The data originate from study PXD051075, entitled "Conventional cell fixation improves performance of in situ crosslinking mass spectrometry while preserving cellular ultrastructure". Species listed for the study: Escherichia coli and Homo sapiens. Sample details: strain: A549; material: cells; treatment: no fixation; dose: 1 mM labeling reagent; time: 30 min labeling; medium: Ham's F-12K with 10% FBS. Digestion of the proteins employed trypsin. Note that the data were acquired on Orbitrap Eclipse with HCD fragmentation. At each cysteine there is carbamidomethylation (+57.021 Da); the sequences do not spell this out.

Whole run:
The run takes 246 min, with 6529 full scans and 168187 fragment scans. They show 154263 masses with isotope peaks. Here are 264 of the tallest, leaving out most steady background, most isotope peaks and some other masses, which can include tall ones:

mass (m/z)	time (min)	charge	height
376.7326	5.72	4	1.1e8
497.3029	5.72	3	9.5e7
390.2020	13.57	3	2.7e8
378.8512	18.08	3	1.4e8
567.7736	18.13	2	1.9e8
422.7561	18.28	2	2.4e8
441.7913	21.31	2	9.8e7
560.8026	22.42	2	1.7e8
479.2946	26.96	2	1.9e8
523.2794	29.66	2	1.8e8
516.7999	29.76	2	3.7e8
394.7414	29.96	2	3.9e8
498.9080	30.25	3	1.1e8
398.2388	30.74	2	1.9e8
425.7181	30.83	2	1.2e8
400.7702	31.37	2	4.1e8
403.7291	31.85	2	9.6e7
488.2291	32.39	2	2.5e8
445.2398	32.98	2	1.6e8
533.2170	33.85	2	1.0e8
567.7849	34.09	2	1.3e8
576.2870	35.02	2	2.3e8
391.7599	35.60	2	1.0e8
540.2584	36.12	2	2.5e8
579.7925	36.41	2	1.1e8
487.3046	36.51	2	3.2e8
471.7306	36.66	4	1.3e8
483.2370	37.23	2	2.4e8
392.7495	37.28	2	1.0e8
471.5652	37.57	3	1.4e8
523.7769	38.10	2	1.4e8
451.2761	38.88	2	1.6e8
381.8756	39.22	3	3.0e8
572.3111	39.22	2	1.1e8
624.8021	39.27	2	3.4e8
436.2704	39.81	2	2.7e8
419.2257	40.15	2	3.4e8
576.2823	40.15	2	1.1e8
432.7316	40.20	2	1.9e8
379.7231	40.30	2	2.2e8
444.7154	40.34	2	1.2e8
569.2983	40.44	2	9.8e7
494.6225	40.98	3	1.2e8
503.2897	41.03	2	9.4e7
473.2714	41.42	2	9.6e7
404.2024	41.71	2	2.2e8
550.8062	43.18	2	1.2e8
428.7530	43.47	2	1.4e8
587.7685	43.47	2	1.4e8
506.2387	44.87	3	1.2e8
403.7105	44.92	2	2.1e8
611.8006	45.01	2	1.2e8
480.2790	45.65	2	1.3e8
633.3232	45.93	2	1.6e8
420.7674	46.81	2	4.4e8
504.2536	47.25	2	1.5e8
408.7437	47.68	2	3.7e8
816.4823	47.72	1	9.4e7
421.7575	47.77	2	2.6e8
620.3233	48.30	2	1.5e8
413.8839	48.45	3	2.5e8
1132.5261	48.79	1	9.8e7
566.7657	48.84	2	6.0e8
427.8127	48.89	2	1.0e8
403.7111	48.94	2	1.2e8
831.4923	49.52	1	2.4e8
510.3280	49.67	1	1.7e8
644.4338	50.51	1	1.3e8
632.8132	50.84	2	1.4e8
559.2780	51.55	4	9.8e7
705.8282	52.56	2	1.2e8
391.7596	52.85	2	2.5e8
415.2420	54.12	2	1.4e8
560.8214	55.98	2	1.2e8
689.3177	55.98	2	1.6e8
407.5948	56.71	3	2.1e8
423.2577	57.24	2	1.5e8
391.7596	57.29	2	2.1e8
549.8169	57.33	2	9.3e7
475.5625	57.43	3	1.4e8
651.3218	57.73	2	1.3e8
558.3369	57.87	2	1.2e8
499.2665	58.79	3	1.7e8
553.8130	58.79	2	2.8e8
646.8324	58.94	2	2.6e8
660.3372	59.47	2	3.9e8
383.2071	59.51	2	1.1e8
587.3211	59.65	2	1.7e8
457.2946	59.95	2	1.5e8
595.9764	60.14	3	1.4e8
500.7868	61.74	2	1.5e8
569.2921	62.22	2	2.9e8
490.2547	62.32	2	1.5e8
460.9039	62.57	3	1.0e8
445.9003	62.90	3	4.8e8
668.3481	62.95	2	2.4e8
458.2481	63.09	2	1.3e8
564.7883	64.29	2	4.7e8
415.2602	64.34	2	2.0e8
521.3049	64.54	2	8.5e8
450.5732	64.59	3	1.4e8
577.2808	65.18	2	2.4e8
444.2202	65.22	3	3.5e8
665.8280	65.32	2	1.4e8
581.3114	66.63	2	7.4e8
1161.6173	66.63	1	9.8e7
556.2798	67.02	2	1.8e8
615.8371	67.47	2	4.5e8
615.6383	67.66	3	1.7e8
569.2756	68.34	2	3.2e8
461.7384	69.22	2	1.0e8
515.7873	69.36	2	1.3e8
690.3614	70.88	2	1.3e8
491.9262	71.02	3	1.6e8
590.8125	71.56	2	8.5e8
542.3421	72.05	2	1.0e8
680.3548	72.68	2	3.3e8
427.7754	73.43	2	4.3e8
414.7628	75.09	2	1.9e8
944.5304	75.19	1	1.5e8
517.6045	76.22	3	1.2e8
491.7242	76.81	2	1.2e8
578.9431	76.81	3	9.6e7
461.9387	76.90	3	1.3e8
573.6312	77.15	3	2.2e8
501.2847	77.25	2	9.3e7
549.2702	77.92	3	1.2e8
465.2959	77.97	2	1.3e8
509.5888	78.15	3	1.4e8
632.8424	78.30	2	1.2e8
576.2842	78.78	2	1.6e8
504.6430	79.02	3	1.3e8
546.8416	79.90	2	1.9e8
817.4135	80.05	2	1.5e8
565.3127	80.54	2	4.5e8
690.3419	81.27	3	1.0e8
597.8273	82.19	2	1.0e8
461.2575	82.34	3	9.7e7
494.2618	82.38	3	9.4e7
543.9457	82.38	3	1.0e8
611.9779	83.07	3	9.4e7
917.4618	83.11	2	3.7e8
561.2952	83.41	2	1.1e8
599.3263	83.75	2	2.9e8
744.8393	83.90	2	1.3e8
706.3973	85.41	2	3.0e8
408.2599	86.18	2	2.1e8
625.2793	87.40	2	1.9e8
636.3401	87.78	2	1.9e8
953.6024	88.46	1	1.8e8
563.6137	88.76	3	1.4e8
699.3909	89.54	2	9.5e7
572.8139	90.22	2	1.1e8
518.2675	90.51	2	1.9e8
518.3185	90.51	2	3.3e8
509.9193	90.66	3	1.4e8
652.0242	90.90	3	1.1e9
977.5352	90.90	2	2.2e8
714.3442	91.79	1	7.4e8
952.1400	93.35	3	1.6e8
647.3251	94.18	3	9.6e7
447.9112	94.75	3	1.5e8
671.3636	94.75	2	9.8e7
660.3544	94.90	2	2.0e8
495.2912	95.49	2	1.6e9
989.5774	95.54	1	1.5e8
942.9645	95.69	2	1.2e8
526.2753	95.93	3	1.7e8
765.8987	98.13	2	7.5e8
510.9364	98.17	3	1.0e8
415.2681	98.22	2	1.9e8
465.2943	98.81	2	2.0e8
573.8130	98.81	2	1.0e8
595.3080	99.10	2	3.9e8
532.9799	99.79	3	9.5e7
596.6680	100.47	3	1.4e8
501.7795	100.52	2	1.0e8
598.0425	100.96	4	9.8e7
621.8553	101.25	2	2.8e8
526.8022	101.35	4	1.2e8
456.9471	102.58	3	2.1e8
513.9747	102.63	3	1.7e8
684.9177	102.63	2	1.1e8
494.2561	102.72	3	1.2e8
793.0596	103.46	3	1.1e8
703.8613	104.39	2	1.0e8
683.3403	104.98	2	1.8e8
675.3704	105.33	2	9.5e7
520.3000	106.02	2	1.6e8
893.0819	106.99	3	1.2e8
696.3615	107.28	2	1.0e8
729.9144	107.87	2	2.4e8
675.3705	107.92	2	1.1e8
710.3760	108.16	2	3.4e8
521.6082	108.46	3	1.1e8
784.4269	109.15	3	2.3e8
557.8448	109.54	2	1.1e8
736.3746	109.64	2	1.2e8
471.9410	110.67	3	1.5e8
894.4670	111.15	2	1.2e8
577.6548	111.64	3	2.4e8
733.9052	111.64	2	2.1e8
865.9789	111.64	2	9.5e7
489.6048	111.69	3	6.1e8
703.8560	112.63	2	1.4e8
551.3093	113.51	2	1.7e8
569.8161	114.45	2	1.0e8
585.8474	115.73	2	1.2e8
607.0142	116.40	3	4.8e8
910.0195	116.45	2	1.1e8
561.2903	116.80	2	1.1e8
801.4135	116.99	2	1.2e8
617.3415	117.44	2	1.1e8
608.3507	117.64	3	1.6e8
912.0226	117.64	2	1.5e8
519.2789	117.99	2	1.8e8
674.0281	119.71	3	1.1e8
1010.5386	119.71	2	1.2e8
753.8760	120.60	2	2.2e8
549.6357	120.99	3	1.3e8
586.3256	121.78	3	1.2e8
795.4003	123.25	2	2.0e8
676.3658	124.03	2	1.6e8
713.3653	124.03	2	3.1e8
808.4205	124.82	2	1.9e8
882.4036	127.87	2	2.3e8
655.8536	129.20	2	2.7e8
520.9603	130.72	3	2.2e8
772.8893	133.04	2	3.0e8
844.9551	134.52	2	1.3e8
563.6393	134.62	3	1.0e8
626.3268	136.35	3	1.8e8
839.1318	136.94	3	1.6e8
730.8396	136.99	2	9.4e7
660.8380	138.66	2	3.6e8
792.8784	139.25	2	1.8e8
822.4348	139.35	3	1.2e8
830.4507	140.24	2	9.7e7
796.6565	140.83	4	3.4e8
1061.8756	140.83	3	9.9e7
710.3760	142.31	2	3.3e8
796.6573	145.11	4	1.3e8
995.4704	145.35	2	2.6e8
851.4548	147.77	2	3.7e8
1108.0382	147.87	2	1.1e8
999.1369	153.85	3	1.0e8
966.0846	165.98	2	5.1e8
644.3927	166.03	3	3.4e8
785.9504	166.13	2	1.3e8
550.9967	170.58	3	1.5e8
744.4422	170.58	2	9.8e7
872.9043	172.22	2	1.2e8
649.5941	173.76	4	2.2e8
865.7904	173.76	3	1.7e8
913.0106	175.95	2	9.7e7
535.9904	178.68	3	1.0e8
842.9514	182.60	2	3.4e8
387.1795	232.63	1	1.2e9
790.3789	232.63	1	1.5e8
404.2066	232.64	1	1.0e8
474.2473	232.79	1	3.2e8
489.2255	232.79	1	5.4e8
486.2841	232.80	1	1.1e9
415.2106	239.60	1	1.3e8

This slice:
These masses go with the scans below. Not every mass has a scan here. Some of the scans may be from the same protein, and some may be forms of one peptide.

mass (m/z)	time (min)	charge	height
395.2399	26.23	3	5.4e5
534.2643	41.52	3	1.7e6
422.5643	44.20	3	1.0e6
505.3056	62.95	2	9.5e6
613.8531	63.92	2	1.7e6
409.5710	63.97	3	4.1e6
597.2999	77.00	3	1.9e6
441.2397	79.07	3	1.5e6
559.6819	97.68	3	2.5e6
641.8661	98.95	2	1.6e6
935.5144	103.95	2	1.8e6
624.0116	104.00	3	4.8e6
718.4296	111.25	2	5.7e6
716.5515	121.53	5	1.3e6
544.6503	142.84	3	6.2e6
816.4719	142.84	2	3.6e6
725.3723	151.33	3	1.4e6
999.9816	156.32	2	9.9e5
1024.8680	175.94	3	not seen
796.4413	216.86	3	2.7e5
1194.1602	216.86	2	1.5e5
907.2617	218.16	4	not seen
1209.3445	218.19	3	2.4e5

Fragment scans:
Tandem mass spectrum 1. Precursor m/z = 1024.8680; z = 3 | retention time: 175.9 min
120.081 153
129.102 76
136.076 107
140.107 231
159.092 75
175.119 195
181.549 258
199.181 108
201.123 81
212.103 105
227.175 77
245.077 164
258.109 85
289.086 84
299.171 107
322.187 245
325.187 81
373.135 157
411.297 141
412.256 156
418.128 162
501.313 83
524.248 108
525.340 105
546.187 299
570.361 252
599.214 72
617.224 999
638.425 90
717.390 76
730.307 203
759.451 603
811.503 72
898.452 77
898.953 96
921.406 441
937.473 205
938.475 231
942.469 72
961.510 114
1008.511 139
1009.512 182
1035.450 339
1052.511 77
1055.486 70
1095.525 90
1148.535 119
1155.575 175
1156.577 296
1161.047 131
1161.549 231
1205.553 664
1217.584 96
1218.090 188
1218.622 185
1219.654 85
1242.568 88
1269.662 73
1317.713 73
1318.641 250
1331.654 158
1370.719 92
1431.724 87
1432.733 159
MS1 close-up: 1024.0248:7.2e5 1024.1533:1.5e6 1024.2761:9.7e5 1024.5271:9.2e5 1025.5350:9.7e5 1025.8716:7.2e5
Peak identities:
ion	m/z
y1 +R	175.119
y6	759.451
y8 +SD	961.510
y12	1317.713
y13 +D	1432.733
y16^2 +PEH	898.452
y20^2	1095.525
y21^2 +M	1161.047
y22^2 +I	1217.584
b2 +IL	227.175
b3 +K[Propionyl]	411.297
b4 +N	525.340
b5 +L	638.425
a2	199.181
LK[Propionyl]N internal	412.256
imm F	120.081
imm Y	136.076
y16^2 iso1	898.953
y21^2 iso1	1161.549
y22^2 iso1	1218.090
Candidate sequences:
1. ILK[Propionyl]NLIMSGYSPEHDVSGISDPFLQVR as its M+1 isotope (possible, 40%)

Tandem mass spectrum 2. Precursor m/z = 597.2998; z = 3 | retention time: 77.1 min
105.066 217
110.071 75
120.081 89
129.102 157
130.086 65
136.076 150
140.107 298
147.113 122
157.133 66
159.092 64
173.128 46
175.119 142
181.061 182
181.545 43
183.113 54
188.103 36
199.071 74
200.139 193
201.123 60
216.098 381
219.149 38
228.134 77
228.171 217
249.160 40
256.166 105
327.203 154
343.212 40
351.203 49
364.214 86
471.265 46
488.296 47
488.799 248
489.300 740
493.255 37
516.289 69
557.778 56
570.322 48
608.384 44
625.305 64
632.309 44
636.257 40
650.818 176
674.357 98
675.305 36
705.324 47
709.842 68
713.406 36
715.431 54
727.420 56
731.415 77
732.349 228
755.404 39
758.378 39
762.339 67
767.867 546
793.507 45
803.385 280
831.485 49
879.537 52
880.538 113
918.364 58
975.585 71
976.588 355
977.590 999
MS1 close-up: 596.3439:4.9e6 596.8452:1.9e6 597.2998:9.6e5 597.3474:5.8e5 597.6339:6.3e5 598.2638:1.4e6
Peak identities:
ion	m/z
y1 +R	175.119
y6	727.420
y6^2	364.214
y8^2 +EE	493.255
y9^2 +E	557.778
y10^2 +W	650.818
y11^2 +Y	732.349
y12^2 +A	767.867
y13^2 +A	803.385
b2 +K[Propionyl]A	256.166
b3 +A	327.203
a1	157.133
a2	228.171
imm Y	136.076
imm W	159.092
Candidate sequences:
1. K[Propionyl]AAYWEEEPAEVRR (probable, 90%)

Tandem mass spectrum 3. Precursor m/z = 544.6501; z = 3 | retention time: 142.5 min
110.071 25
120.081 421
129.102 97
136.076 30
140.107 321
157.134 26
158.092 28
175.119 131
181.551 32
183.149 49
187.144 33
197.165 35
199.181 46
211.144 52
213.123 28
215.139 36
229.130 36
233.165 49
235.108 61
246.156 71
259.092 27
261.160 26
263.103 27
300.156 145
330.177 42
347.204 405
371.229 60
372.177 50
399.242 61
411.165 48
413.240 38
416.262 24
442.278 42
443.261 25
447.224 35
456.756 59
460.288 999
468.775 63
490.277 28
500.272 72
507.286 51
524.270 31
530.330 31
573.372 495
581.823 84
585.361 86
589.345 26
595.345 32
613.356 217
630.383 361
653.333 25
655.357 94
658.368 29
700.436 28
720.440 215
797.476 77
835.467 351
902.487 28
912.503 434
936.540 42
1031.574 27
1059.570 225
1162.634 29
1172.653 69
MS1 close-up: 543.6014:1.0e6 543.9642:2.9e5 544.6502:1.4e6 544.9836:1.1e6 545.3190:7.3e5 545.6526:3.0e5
Peak identities:
ion	m/z
y1 +R	175.119
y2 +A	246.156
y3 +T	347.204
y4 +L	460.288
y5 +L	573.372
y6 +F	720.440
y7 +D	835.467
b3 +KIE	371.229
b4 +E	500.272
b5 +I	613.356
b6 +K[Propionyl]	797.476
b6^2	399.242
b7 +D	912.503
b7^2	456.756
b8 +F	1059.570
b9 +L	1172.653
y1-NH3	158.092
y2-NH3	229.130
y3-NH3	330.177
y4-H2O	442.278
y4-NH3	443.261
b5-H2O	595.345
a5	585.361
a8	1031.574
LT-CO internal	187.144
LT internal	215.139
FL-CO internal	233.165
DF-CO internal	235.108
EE internal	259.092
FL internal	261.160
DF internal	263.103
K[Propionyl]D internal	300.156
IEE internal	372.177
IK[Propionyl]D internal	413.240
K[Propionyl]DF internal	447.224
imm F	120.081
Candidate sequences:
1. KIEEIK[Propionyl]DFLLTAR (probable, 90%)

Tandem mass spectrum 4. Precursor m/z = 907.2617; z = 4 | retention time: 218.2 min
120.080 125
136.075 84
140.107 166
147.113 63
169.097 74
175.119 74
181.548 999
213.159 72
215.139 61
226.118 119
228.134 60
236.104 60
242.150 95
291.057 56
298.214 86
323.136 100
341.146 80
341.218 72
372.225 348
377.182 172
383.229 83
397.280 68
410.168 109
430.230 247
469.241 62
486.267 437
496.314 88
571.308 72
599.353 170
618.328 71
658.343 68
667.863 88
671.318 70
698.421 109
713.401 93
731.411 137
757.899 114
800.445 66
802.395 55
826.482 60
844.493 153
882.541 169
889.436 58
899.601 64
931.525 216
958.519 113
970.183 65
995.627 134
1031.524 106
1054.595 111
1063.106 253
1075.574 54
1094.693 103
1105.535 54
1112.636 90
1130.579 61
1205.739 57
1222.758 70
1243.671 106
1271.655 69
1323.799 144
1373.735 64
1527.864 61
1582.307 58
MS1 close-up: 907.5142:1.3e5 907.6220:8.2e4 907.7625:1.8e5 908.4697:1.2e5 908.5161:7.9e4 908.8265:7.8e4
Peak identities:
ion	m/z
y1 +K	147.113
y3 +PQ	372.225
y4 +N	486.267
y5 +L	599.353
y6 +V	698.421
y7 +K[Propionyl]	882.541
y8 +I	995.627
y9 +V	1094.693
y10 +Q	1222.758
y11 +T	1323.799
y19^2	1063.106
y20^2 +V	1112.636
b3 +TFQ	377.182
b5 +LQ	618.328
b6 +L	731.411
b7 +L	844.493
b8 +S	931.525
y4-NH3	469.241
y19-NH3^2	1054.595
b6-H2O	713.401
b7-H2O	826.482
b12-H2O	1271.655
PA internal	169.097
IV internal	213.159
TI internal	215.139
PQ internal	226.118
QV internal	228.134
QL internal	242.150
IK[Propionyl] internal	298.214
QVI internal	341.218
VIK[Propionyl] internal	397.280
PSSSIV internal	571.308
imm F	120.080
Candidate sequences:
1. TFQLQLLSPSSSIVPAFNTGTITQVIK[Propionyl]VLNPQK (probable, 90%)

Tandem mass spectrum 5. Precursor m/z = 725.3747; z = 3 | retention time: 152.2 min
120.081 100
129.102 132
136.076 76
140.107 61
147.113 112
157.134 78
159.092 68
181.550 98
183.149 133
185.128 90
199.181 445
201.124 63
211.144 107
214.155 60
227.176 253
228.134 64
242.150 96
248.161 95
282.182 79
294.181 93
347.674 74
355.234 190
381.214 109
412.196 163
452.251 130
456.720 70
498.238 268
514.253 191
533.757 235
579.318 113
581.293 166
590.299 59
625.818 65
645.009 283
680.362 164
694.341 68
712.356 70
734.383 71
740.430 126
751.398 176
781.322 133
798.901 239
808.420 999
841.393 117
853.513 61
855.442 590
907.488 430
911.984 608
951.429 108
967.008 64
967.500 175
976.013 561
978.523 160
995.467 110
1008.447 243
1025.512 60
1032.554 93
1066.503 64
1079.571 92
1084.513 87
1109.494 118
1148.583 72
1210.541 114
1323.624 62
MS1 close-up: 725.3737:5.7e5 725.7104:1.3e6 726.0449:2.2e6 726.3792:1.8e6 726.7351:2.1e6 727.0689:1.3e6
Peak identities: no ion series assigned
Candidate sequences: not identified
Part of the spectrum fits: LAPITSDPTEATAVGAVEASFK, 3+, precursor 725.71. Ions: y1 147.113, b2 185.128, b3 282.182, y2 294.181, y3 381.214, y4 452.251, y5 581.293, y6 680.362, y7 751.398, y8 808.420, y9 907.488, y10 978.523, b10 1025.512, y11 1079.571

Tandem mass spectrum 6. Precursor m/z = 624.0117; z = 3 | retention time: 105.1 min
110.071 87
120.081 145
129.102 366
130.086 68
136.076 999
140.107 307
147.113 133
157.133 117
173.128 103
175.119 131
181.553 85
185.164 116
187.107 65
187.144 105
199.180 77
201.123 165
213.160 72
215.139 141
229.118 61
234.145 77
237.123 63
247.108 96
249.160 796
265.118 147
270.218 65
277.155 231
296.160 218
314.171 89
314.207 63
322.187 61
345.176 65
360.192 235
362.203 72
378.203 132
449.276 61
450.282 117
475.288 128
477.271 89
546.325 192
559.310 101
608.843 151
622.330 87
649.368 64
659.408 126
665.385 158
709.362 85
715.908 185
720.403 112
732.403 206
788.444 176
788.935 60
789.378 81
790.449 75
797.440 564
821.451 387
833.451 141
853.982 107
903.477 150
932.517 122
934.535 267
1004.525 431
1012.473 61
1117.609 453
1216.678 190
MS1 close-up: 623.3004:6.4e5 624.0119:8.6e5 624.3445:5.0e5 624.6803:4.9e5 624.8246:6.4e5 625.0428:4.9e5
Peak identities:
ion	m/z
y1 +K	147.113
y4 +KAE	475.288
y6 +K[Propionyl]E	788.444
y7 +D	903.477
y8 +T	1004.525
y9 +I	1117.609
y9^2	559.310
y10 +V	1216.678
y10^2	608.843
y11^2 +L	665.385
y12^2 +T	715.908
y13^2 +Y	797.440
y14^2 +L	853.982
b2 +YL	277.155
y1-H2O	129.102
y1-NH3	130.086
b13-H2O^2	788.935
a2	249.160
LV-CO internal	185.164
TL-CO internal	187.144
LV internal	213.160
TL internal	215.139
YT-CO internal	237.123
YT-H2O internal	247.108
YT internal	265.118
K[Propionyl]E-H2O internal	296.160
K[Propionyl]E internal	314.171
TLV internal	314.207
LYT-H2O internal	360.192
LYT internal	378.203
YTLV internal	477.271
imm Y	136.076
Candidate sequences:
1. YLYTLVITDK[Propionyl]EKAEK (probable, 85%)

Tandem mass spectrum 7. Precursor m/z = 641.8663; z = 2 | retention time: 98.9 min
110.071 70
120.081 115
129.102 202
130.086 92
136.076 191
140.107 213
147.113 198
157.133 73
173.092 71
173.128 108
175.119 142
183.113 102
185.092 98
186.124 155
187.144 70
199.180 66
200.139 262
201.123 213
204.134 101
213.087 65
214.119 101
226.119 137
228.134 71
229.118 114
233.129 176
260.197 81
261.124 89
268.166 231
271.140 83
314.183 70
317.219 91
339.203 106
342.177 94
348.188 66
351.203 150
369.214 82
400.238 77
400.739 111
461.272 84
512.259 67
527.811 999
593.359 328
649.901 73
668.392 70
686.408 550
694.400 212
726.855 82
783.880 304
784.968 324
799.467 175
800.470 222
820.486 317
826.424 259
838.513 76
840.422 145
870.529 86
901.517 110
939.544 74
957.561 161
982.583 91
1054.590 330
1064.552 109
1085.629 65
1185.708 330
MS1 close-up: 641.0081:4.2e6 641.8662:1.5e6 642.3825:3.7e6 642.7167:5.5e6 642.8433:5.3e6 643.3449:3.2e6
Peak identities:
ion	m/z
y1 +K	147.113
y2 +L	260.197
y6	686.408
y7 +K[Propionyl]	870.529
y8 +S	957.561
y9^2 +P	527.811
b2 +ID	229.118
y1-H2O	129.102
y1-NH3	130.086
y6-H2O	668.392
y8-H2O	939.544
a2	201.123
PSK[Propionyl]-H2O internal	351.203
PSK[Propionyl] internal	369.214
Candidate sequences:
1. IDPSK[Propionyl]PESILK (probable, 90%)

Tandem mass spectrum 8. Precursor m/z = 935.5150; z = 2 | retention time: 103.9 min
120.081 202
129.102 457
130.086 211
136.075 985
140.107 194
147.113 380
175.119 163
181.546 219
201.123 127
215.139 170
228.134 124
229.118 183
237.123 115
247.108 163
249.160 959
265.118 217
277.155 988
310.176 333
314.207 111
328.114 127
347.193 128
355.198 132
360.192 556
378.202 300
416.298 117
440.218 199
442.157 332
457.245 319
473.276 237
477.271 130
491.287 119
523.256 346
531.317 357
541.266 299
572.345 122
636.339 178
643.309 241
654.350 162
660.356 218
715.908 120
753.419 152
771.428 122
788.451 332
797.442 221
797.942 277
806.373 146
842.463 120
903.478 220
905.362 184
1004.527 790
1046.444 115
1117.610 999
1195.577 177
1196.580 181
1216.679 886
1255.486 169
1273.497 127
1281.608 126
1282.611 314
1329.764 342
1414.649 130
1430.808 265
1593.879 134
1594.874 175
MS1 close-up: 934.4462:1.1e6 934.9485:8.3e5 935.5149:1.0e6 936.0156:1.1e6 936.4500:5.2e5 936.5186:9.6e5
The same neutral mass as scan 6, at another charge. A modification may sit on another residue here, which would move the fragments between the two sites. Recurring here: that scan's y1, y6, y7, y8, y9, y10, y12^2 and y13^2.
Peak identities:
ion	m/z
y1 +K	147.113
y3 +AE	347.193
y4 +K[Propionyl]	531.317
y5 +E	660.356
y6 +K	788.451
y7 +D	903.478
y8 +T	1004.527
y9 +I	1117.610
y10 +V	1216.679
y11 +L	1329.764
y12 +T	1430.808
y12^2	715.908
y13 +Y	1593.879
y13^2	797.442
b2 +YL	277.155
b3 +Y	440.218
b4 +T	541.266
b5 +L	654.350
b6 +V	753.419
b13	1594.874
b13^2	797.942
y1-H2O	129.102
y1-NH3	130.086
y6-NH3	771.428
b4-H2O	523.256
b5-H2O	636.339
a2	249.160
TL internal	215.139
YT-CO internal	237.123
YT-H2O internal	247.108
YT internal	265.118
TLV internal	314.207
LYT-H2O internal	360.192
LYT internal	378.202
YTLV internal	477.271
LYTL internal	491.287
imm Y	136.075
Candidate sequences:
1. YLYTLVITDKEK[Propionyl]AEK (probable, 90%)

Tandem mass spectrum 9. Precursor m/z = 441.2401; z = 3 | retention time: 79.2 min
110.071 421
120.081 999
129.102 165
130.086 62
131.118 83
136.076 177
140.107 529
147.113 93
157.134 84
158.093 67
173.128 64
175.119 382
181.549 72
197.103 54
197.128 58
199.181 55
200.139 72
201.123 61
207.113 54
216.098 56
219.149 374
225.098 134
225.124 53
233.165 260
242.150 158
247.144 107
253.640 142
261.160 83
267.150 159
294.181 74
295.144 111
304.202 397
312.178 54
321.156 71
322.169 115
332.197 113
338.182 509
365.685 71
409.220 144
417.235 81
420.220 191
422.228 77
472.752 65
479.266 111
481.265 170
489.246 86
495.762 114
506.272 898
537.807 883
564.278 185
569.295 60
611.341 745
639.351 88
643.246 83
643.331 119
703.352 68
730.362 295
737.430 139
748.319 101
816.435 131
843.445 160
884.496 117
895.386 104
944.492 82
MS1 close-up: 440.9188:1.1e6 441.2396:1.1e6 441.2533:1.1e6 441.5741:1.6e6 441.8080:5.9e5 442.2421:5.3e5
Peak identities:
ion	m/z
y1 +R	175.119
y2 +Y	338.182
y3 +A	409.220
y4 +P	506.272
y4^2	253.640
y5 +H	643.331
y5^2	322.169
y6 +S	730.362
y6^2	365.685
y7 +L	843.445
y7^2	422.228
y8^2 +F	495.762
y9^2 +F	569.295
b2 +K[Propionyl]F	332.197
b3 +F	479.266
b6 +LSH	816.435
y1-NH3	158.093
y2-NH3	321.156
y4-NH3	489.246
a1	157.134
a2	304.202
LS-CO internal	173.128
SH-CO internal	197.103
LS internal	201.123
SH internal	225.098
FL-CO internal	233.165
FL internal	261.160
FF-CO internal	267.150
FF internal	295.144
imm H	110.071
imm F	120.081
imm Y	136.076
Candidate sequences:
1. K[Propionyl]FFLSHPAYR (likely, 75%)
2. [Propionyl]-KFFLSHPAYR (unlikely, 15%)
The doubt is over which residue is modified.

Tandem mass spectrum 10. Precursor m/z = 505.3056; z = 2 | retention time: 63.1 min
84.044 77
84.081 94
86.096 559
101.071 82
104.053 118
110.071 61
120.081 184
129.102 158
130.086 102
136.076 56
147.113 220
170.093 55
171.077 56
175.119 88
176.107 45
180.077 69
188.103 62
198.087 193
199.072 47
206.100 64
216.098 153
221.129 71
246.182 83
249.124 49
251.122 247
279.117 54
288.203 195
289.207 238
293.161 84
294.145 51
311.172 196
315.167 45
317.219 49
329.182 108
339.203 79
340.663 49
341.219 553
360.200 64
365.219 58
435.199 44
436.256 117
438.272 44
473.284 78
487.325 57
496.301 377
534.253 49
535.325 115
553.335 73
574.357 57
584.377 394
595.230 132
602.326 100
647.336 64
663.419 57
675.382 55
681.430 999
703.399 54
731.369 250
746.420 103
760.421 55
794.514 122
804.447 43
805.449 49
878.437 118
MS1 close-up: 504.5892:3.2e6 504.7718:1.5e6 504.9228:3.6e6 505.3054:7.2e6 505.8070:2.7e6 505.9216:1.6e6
Peak identities:
ion	m/z
y1 +K	147.113
y2 +V	246.182
y3 +A	317.219
y5 +GL	487.325
y6 +P	584.377
y7 +P	681.430
y7^2	341.219
y8 +L	794.514
b2 +QS	216.098
b3 +L	329.182
y1-H2O	129.102
y1-NH3	130.086
b2-H2O	198.087
b2-NH3	199.072
b3-H2O	311.172
b7-H2O	675.382
b8-H2O	746.420
a1	101.071
a2	188.103
p-H2O^2	496.301
PGLA internal	339.203
LPPG internal	365.219
PPGLA internal	436.256
PGLAV internal	438.272
PPGLAV internal	535.325
imm Q-NH3	84.044
imm K-NH3	84.081
imm L/I	86.096
Candidate sequences:
1. QSLPPGLAVK (confident, 99%)
Another precursor seems to contribute: MFEELGQR, 2+, precursor 505.24. Ions: y1 175.119, b2 279.117, y3 360.200, y4 473.284, y5 602.326, y6 731.369, y7 878.437

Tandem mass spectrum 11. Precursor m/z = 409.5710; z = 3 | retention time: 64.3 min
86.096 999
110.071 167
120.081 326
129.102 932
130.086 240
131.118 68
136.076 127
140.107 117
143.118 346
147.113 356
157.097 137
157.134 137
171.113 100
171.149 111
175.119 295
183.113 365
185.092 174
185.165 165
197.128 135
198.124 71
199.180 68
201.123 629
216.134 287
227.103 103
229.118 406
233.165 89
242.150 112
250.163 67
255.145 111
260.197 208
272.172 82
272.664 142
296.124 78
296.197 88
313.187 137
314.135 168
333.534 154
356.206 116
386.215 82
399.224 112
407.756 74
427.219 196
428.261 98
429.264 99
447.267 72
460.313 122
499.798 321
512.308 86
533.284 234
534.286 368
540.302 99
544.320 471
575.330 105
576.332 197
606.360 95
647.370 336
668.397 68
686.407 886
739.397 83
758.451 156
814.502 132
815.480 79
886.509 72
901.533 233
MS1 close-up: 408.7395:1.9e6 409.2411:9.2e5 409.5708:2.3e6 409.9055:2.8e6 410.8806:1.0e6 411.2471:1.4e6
Relative to scan 7, the neutral mass is about 56.03 Da lighter. Recurring here: that scan's b2, y1, y2 and y6. Moved by the same mass, divided by the ion's charge: that scan's y7 to 814.502, y8 to 901.533, y9^2 to 499.798.
Peak identities:
ion	m/z
y1 +K	147.113
y2 +L	260.197
y4 +SI	460.313
y6 +PE	686.407
y7 +K	814.502
y7^2	407.756
y8 +S	901.533
y9^2 +P	499.798
y9^3	333.534
b2 +ID	229.118
y1-H2O	129.102
y1-NH3	130.086
y6-H2O	668.397
a2	201.123
PES-H2O internal	296.124
PSK internal	313.187
PES internal	314.135
PESI internal	427.219
PESIL internal	540.302
imm L/I	86.096
Candidate sequences:
1. IDPSKPESILK (confident, 99%)

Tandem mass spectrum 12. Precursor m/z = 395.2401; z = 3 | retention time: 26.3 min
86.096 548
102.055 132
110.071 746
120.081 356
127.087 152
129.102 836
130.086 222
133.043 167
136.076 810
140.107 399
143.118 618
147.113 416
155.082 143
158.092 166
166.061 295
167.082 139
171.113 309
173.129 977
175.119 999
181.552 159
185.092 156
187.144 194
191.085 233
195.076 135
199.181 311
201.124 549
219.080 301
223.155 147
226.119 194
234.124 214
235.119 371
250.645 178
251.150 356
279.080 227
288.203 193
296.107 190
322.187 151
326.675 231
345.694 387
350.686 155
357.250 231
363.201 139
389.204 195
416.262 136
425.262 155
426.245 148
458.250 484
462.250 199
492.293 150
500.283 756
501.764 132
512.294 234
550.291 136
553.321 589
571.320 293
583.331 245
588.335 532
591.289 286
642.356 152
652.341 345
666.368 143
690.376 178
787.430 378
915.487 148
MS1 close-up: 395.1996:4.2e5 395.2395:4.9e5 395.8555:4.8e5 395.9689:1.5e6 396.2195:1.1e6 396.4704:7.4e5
Peak identities:
ion	m/z
y1 +R	175.119
y3 +K[Propionyl]G	416.262
y4 +H	553.321
y5 +H	690.376
y5^2	345.694
y6 +P	787.430
b2 +AV	171.113
y1-NH3	158.092
a2	143.118
imm L/I	86.096
imm H	110.071
Candidate sequences:
1. AVLIPHHK[Propionyl]GR (probable, 90%)

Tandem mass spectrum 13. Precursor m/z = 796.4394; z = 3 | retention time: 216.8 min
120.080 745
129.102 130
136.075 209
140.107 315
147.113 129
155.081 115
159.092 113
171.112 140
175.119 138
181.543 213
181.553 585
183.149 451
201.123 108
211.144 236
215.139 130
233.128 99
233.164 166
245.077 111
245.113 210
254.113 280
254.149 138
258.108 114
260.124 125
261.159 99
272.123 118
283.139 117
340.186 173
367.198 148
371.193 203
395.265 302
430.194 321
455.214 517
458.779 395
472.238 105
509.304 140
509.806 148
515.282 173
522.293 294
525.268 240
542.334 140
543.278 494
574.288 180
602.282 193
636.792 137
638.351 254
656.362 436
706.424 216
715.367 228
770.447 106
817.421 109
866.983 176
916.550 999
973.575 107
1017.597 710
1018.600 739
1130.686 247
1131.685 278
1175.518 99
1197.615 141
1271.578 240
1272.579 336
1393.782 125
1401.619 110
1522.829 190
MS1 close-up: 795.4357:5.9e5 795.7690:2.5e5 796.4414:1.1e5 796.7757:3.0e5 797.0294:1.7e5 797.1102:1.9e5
Peak identities:
ion	m/z
y1 +K	147.113
y4 +FLD	522.293
y7 +PLK[Propionyl]	916.550
y7^2	458.779
y8 +T	1017.597
y8^2	509.304
y9 +I	1130.686
b4	430.194
b5 +L	543.278
b6 +I	656.362
y1-H2O	129.102
y2-NH3	245.113
b2-H2O	155.081
b3-H2O	283.139
b5-H2O	525.268
b6-H2O	638.351
a5	515.282
PIE internal	340.186
QEL internal	371.193
PLK[Propionyl] internal	395.265
PIED internal	455.214
TQEL internal	472.238
PLK[Propionyl]F internal	542.334
PIEDF internal	602.282
PIEDFI internal	715.367
PLK[Propionyl]FLD internal	770.447
imm F	120.080
y8^2 iso1	509.806
y8 iso1	1018.600
y9 iso1	1131.685
Candidate sequences:
1. ATQELIPIEDFITPLK[Propionyl]FLDK (possible, 40%)

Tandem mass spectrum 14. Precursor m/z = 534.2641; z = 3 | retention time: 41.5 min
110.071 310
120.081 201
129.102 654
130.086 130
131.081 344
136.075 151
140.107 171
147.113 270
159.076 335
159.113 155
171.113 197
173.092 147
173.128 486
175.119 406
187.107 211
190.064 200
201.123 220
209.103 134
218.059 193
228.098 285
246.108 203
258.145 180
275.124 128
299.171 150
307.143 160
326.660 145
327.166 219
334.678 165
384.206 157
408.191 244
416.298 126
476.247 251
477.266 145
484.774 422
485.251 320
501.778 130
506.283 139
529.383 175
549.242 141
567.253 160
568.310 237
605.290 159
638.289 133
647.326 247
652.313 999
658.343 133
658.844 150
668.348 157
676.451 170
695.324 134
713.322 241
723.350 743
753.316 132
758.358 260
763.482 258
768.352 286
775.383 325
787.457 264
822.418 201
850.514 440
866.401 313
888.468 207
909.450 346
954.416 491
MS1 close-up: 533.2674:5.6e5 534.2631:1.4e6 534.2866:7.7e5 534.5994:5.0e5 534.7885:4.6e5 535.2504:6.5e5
Peak identities:
ion	m/z
y1 +K	147.113
y5	647.326
y6 +Q	775.383
y7 +L	888.468
b2 +AH	209.103
b7	713.322
y1-H2O	129.102
y1-NH3	130.086
y2-H2O	258.145
y6-NH3	758.358
b6-H2O	567.253
imm H	110.071
Candidate sequences:
1. AHTSSTQLQEELEK (probable, 90%)

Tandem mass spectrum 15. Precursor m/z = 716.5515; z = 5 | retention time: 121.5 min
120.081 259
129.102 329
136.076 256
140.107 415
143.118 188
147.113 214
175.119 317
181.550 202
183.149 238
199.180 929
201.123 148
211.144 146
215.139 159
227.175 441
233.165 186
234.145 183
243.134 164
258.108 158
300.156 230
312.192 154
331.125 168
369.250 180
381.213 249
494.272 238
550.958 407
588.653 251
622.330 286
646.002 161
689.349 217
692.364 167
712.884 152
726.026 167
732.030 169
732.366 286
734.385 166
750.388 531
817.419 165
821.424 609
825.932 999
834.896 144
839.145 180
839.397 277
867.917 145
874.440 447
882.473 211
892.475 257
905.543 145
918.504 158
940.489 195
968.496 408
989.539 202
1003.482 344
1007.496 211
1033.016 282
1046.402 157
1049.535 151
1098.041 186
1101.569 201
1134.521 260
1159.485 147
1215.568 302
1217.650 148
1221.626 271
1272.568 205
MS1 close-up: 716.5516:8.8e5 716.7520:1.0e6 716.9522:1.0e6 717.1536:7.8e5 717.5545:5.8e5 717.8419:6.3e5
Peak identities:
ion	m/z
y1 +K	147.113
y2 +S	234.145
y3 +F	381.213
y6 +PVD	692.364
y12^2	712.884
y14^2 +PE	825.932
y14^3	550.958
y15^2 +L	882.473
y15^3	588.653
y17^2 +GD	968.496
y17^3	646.002
y18^2 +E	1033.016
y19^3 +E	732.030
b2 +LL	227.175
b10	1272.568
y1-H2O	129.102
y14-NH3^2	817.419
a2	199.180
imm F	120.081
y19^3 iso1	732.366
Candidate sequences:
1. LLEQWEKDDDIEEGDLPEHK[Propionyl]RPSAPVDFSK (unlikely, 35%)

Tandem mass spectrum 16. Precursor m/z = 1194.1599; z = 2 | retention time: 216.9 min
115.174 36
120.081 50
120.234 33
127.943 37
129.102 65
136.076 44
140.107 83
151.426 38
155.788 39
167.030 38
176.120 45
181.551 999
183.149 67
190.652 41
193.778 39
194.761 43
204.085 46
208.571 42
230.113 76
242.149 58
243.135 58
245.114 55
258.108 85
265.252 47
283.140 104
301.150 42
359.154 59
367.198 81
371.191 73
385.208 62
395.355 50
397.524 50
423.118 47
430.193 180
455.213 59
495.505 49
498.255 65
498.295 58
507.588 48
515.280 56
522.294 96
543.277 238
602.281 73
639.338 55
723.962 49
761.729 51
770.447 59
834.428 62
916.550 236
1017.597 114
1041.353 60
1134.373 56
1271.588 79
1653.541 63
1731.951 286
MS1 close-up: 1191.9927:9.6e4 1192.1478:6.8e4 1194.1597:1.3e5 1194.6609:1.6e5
Peak identities:
ion	m/z
y4	522.294
y7 +PLK[Propionyl]	916.550
y8 +T	1017.597
y14	1731.951
b3 +ATQ	301.150
b4 +E	430.193
b5 +L	543.277
y1-H2O	129.102
y2-NH3	245.114
b3-H2O	283.140
b6-NH3	639.338
a5	515.280
TQE internal	359.154
QEL internal	371.191
PIED internal	455.213
PIEDF internal	602.281
PLK[Propionyl]FLD internal	770.447
imm F	120.081
Candidate sequences:
1. ATQELIPIEDFITPLK[Propionyl]FLDK (unlikely, 35%)

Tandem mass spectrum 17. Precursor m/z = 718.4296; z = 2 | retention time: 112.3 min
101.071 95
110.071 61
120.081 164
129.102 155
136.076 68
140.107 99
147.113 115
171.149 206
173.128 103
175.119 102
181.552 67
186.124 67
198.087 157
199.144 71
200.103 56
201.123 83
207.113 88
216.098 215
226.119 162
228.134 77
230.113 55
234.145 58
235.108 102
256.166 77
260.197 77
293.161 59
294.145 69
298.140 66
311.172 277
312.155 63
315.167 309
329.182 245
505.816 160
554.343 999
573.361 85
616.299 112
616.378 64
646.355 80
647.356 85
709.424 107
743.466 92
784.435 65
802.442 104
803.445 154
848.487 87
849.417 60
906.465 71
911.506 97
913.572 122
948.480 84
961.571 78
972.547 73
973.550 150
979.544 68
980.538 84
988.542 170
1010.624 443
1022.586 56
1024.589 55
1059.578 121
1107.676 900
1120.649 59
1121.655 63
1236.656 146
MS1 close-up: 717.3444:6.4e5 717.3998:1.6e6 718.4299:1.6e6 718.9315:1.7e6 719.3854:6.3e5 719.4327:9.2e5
Compared with scan 10, the neutral mass is about 426.25 Da heavier. Shared peaks include scan 10's b2, b3 and y1. Moved by the same mass, divided by the ion's charge: that scan's y3 to 743.466 (y6 here), y5 to 913.572 (y8 here), y6 to 1010.624 (y9 here), y7 to 1107.676 (y10 here), y7^2 to 554.343 (y10^2 here).
Peak identities:
ion	m/z
y1 +K	147.113
y2 +L	260.197
y4 +K[Propionyl]E	573.361
y6 +AV	743.466
y8 +GL	913.572
y9 +P	1010.624
y9^2	505.816
y10 +P	1107.676
y10^2	554.343
b2 +QS	216.098
b3 +L	329.182
y1-H2O	129.102
b2-H2O	198.087
b3-H2O	311.172
b3-NH3	312.155
a1	101.071
p-H2O^2	709.424
SL-CO internal	173.128
SL internal	201.123
Candidate sequences:
1. QSLPPGLAVK[Propionyl]ELK (probable, 90%)

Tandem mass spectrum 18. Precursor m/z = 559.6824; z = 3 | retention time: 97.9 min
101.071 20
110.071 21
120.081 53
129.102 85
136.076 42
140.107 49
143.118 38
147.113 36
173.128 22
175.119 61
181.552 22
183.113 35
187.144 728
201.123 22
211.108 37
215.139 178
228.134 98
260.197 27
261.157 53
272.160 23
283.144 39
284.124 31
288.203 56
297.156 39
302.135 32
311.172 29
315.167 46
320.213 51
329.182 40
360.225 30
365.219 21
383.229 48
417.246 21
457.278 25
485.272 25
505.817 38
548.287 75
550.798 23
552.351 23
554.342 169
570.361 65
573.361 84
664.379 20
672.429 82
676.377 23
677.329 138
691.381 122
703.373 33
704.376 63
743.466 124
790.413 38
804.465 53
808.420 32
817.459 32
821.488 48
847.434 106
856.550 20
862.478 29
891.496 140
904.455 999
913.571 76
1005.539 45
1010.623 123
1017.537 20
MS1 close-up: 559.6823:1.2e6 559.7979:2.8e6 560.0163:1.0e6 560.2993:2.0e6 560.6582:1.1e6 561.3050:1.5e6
Relative to scan 17, the neutral mass is about 241.18 Da heavier. Shared peaks include scan 17's y1, y2, y4, y6, y8, y9, y9^2 and y10^2. Shifted by that mass: scan 17's b2 to 457.278 (b4 here), b3 to 570.361 (b5 here).
Peak identities:
ion	m/z
y1 +K	147.113
y2 +L	260.197
y4 +K[Propionyl]E	573.361
y5 +V	672.429
y6 +A	743.466
y7 +L	856.550
y8 +G	913.571
y9 +P	1010.623
y9^2	505.817
y10^2 +P	554.342
b4	457.278
b5 +L	570.361
b8 +PPG	821.488
y1-H2O	129.102
b5-H2O	552.351
b8-NH3	804.465
imm Q	101.071
Candidate sequences:
1. LKQSLPPGLAVK[Propionyl]ELK (probable, 90%)

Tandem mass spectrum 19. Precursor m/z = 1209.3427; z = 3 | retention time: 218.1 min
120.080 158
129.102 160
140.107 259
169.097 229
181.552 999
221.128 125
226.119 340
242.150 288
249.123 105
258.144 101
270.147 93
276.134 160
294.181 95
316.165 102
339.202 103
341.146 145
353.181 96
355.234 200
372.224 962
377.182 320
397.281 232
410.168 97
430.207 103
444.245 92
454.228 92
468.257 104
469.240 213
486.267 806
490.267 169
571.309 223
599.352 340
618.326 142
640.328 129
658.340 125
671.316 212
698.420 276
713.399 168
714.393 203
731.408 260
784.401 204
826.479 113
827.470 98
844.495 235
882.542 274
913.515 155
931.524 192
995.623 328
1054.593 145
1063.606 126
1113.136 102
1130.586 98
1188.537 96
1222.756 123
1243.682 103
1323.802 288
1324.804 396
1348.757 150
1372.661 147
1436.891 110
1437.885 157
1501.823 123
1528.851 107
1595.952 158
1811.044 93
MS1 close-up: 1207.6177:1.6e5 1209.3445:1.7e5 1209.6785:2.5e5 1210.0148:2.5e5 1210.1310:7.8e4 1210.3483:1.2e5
The same neutral mass as scan 4, in a different charge state and at about the same time. Shared peaks include that scan's y3, y4, y5, y6, y7, y8, y10 and y11.
Peak identities:
ion	m/z
y3 +PQK	372.224
y4 +N	486.267
y5 +L	599.352
y6 +V	698.420
y7 +K[Propionyl]	882.542
y8 +I	995.623
y10 +QV	1222.756
y11 +T	1323.802
y12 +I	1436.891
b2 +TF	249.123
b3 +Q	377.182
b4 +L	490.267
b5 +Q	618.326
b6 +L	731.408
b7 +L	844.495
b8 +S	931.524
b14	1501.823
y1-H2O	129.102
y2-NH3	258.144
y4-H2O	468.257
y4-NH3	469.240
y19-NH3^2	1054.593
b6-H2O	713.399
b7-H2O	826.479
b7-NH3	827.470
b8-H2O	913.515
a2	221.128
PA internal	169.097
PQ internal	226.119
QL internal	242.150
FQ internal	276.134
PAF internal	316.165
LQL internal	355.234
VIK[Propionyl] internal	397.281
PAFN internal	430.207
TITQ internal	444.245
PSSSIV internal	571.309
imm F	120.080
y11 iso1	1324.804
y12 iso1	1437.885
Candidate sequences:
1. TFQLQLLSPSSSIVPAFNTGTITQVIK[Propionyl]VLNPQK (probable, 90%)

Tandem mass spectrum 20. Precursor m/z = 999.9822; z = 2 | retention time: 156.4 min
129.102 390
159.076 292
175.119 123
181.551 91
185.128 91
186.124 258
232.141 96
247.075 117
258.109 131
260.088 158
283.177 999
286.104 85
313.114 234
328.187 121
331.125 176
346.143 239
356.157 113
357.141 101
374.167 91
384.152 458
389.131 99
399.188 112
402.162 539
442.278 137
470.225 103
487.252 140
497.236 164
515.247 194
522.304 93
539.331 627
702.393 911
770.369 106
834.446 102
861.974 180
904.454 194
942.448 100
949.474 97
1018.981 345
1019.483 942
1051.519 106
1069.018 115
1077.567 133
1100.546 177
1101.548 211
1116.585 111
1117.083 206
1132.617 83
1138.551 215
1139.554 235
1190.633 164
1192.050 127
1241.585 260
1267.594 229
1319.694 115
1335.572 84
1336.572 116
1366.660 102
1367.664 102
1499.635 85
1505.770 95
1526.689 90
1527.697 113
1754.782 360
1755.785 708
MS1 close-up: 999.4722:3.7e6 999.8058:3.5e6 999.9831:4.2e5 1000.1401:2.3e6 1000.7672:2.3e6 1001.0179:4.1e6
Peak identities:
ion	m/z
y1 +R	175.119
y7	834.446
y8 +D	949.474
y9 +K	1077.567
y11 +EI	1319.694
y12 +W	1505.770
b3 +DGS	260.088
Candidate sequences:
1. DGSYAWEIKDFLVGQDR (likely, 65%)
2. DGSAYWEIKDFLVGQDR (unlikely, 20%)
These differ by one swap of neighbours.
Another precursor seems to contribute: SGDAAIVDMVPGKPMCVESFSDYPPLGR, 3+, precursor 999.14. Ions: y2 232.141, b4 331.125, b5 402.162, y4 442.278, b6 515.247, y5 539.331, y6 702.393, y8 904.454, y9 1051.519, y10 1138.551, y11 1267.594, y12 1366.660, y13 1526.689, y15 1754.782

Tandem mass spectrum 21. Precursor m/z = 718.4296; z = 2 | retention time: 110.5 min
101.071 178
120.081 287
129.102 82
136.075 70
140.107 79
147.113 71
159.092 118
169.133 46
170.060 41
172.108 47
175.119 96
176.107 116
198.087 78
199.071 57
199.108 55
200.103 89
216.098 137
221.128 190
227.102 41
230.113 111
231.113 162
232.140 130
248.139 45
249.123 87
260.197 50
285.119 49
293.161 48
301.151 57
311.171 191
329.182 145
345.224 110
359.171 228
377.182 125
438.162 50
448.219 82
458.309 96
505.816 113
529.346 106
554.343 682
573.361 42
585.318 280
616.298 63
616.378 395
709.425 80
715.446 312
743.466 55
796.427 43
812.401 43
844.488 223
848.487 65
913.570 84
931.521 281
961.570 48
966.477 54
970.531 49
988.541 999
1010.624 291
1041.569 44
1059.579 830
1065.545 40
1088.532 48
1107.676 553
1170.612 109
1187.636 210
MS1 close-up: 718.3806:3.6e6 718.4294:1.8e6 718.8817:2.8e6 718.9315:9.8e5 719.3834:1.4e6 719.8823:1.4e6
The same precursor as scan 17, but 2 min earlier. Shared peaks include scan 17's y2, y4, y6, y8, y9, y9^2, y10 and y10^2.
Peak identities:
ion	m/z
y1 +K	147.113
y2 +L	260.197
y4 +K[Propionyl]E	573.361
y6 +AV	743.466
y8 +GL	913.570
y9 +P	1010.624
y9^2	505.816
y10 +P	1107.676
y10^2	554.343
b2 +QS	216.098
b3 +L	329.182
y1-H2O	129.102
b2-H2O	198.087
b2-NH3	199.071
b3-H2O	311.171
a1	101.071
p-H2O^2	709.425
Candidate sequences:
1. QSLPPGLAVK[Propionyl]ELK (probable, 90%)

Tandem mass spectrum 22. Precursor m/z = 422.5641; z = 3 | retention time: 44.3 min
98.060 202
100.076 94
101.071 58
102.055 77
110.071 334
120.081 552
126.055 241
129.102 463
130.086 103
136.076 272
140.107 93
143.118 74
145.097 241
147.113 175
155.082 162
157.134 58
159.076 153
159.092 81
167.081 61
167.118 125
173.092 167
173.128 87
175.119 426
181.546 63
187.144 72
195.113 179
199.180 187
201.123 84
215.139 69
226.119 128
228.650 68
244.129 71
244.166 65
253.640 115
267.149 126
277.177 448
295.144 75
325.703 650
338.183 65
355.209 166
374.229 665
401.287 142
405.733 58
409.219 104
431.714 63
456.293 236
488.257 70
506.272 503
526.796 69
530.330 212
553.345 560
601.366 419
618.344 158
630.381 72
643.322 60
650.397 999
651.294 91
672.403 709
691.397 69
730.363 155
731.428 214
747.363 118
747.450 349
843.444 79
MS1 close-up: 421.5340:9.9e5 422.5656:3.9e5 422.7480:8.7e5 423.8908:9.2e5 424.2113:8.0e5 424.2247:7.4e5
Peak identities:
ion	m/z
y1 +R	175.119
y2 +Y	338.183
y3 +A	409.219
y4 +P	506.272
y4^2	253.640
y6 +SH	730.363
y7 +L	843.444
imm H	110.071
imm F	120.081
imm Y	136.076
Candidate sequences:
1. KFFLSHPAYR (confident, 99%)
Another precursor seems to contribute: ATAAELLR, 2+, precursor 422.75. Ions: b2 173.092, b3 244.129, y3 401.287, y4 530.330, y5 601.366, y6 672.403

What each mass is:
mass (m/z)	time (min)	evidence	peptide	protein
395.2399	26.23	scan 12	AVLIPHHK[Propionyl]GR	SEC23IP
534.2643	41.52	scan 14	AHTSSTQLQEELEK	SEC23IP
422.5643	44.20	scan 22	KFFLSHPAYR	DNM2 (or a close relative)
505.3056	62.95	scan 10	QSLPPGLAVK	RPL38
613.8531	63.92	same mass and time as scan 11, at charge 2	IDPSKPESILK	MESD
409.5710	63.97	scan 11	IDPSKPESILK	MESD
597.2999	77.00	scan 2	K[Propionyl]AAYWEEEPAEVRR	SEC23IP
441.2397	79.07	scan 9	K[Propionyl]FFLSHPAYR (site uncertain)	DNM2 (or a close relative)
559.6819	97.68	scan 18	LKQSLPPGLAVK[Propionyl]ELK	RPL38
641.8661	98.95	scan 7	IDPSK[Propionyl]PESILK	MESD
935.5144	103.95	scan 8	YLYTLVITDKEK[Propionyl]AEK	RPL38
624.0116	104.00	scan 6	YLYTLVITDK[Propionyl]EKAEK	RPL38
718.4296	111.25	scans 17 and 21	QSLPPGLAVK[Propionyl]ELK	RPL38
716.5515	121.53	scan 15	LLEQWEKDDDIEEGDLPEHK[Propionyl]RPSAPVDFSK (only a guess)	MESD, if the peptide is right
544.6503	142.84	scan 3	KIEEIK[Propionyl]DFLLTAR	RPL38
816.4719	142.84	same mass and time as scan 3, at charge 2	KIEEIK[Propionyl]DFLLTAR	RPL38
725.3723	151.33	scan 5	unknown	-
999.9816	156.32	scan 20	DGSYAWEIKDFLVGQDR (uncertain)	MESD, if the peptide is right
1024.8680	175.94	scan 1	ILK[Propionyl]NLIMSGYSPEHDVSGISDPFLQVR as its M+1 isotope (only a guess)	AP1G1, if the peptide is right
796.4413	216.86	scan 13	ATQELIPIEDFITPLK[Propionyl]FLDK (only a guess)	MRPL40, if the peptide is right
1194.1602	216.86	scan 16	ATQELIPIEDFITPLK[Propionyl]FLDK (only a guess)	MRPL40, if the peptide is right
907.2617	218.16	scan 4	TFQLQLLSPSSSIVPAFNTGTITQVIK[Propionyl]VLNPQK	AP1G1
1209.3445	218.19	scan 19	TFQLQLLSPSSSIVPAFNTGTITQVIK[Propionyl]VLNPQK	AP1G1

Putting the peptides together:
- Scans 2, 12 and 14: 3 peptides of SEC23-interacting protein (SEC23IP, Q9Y6Y8). These scans cover residues 329-342, 843-852 and 891-904 of its 1000 residues.
- Scans 3, 6, 8, 10, 17, 18 and 21: 5 peptides of Large ribosomal subunit protein eL38 (RPL38, P63173). These scans cover residues 4-16 and 41-70 of its 70 residues.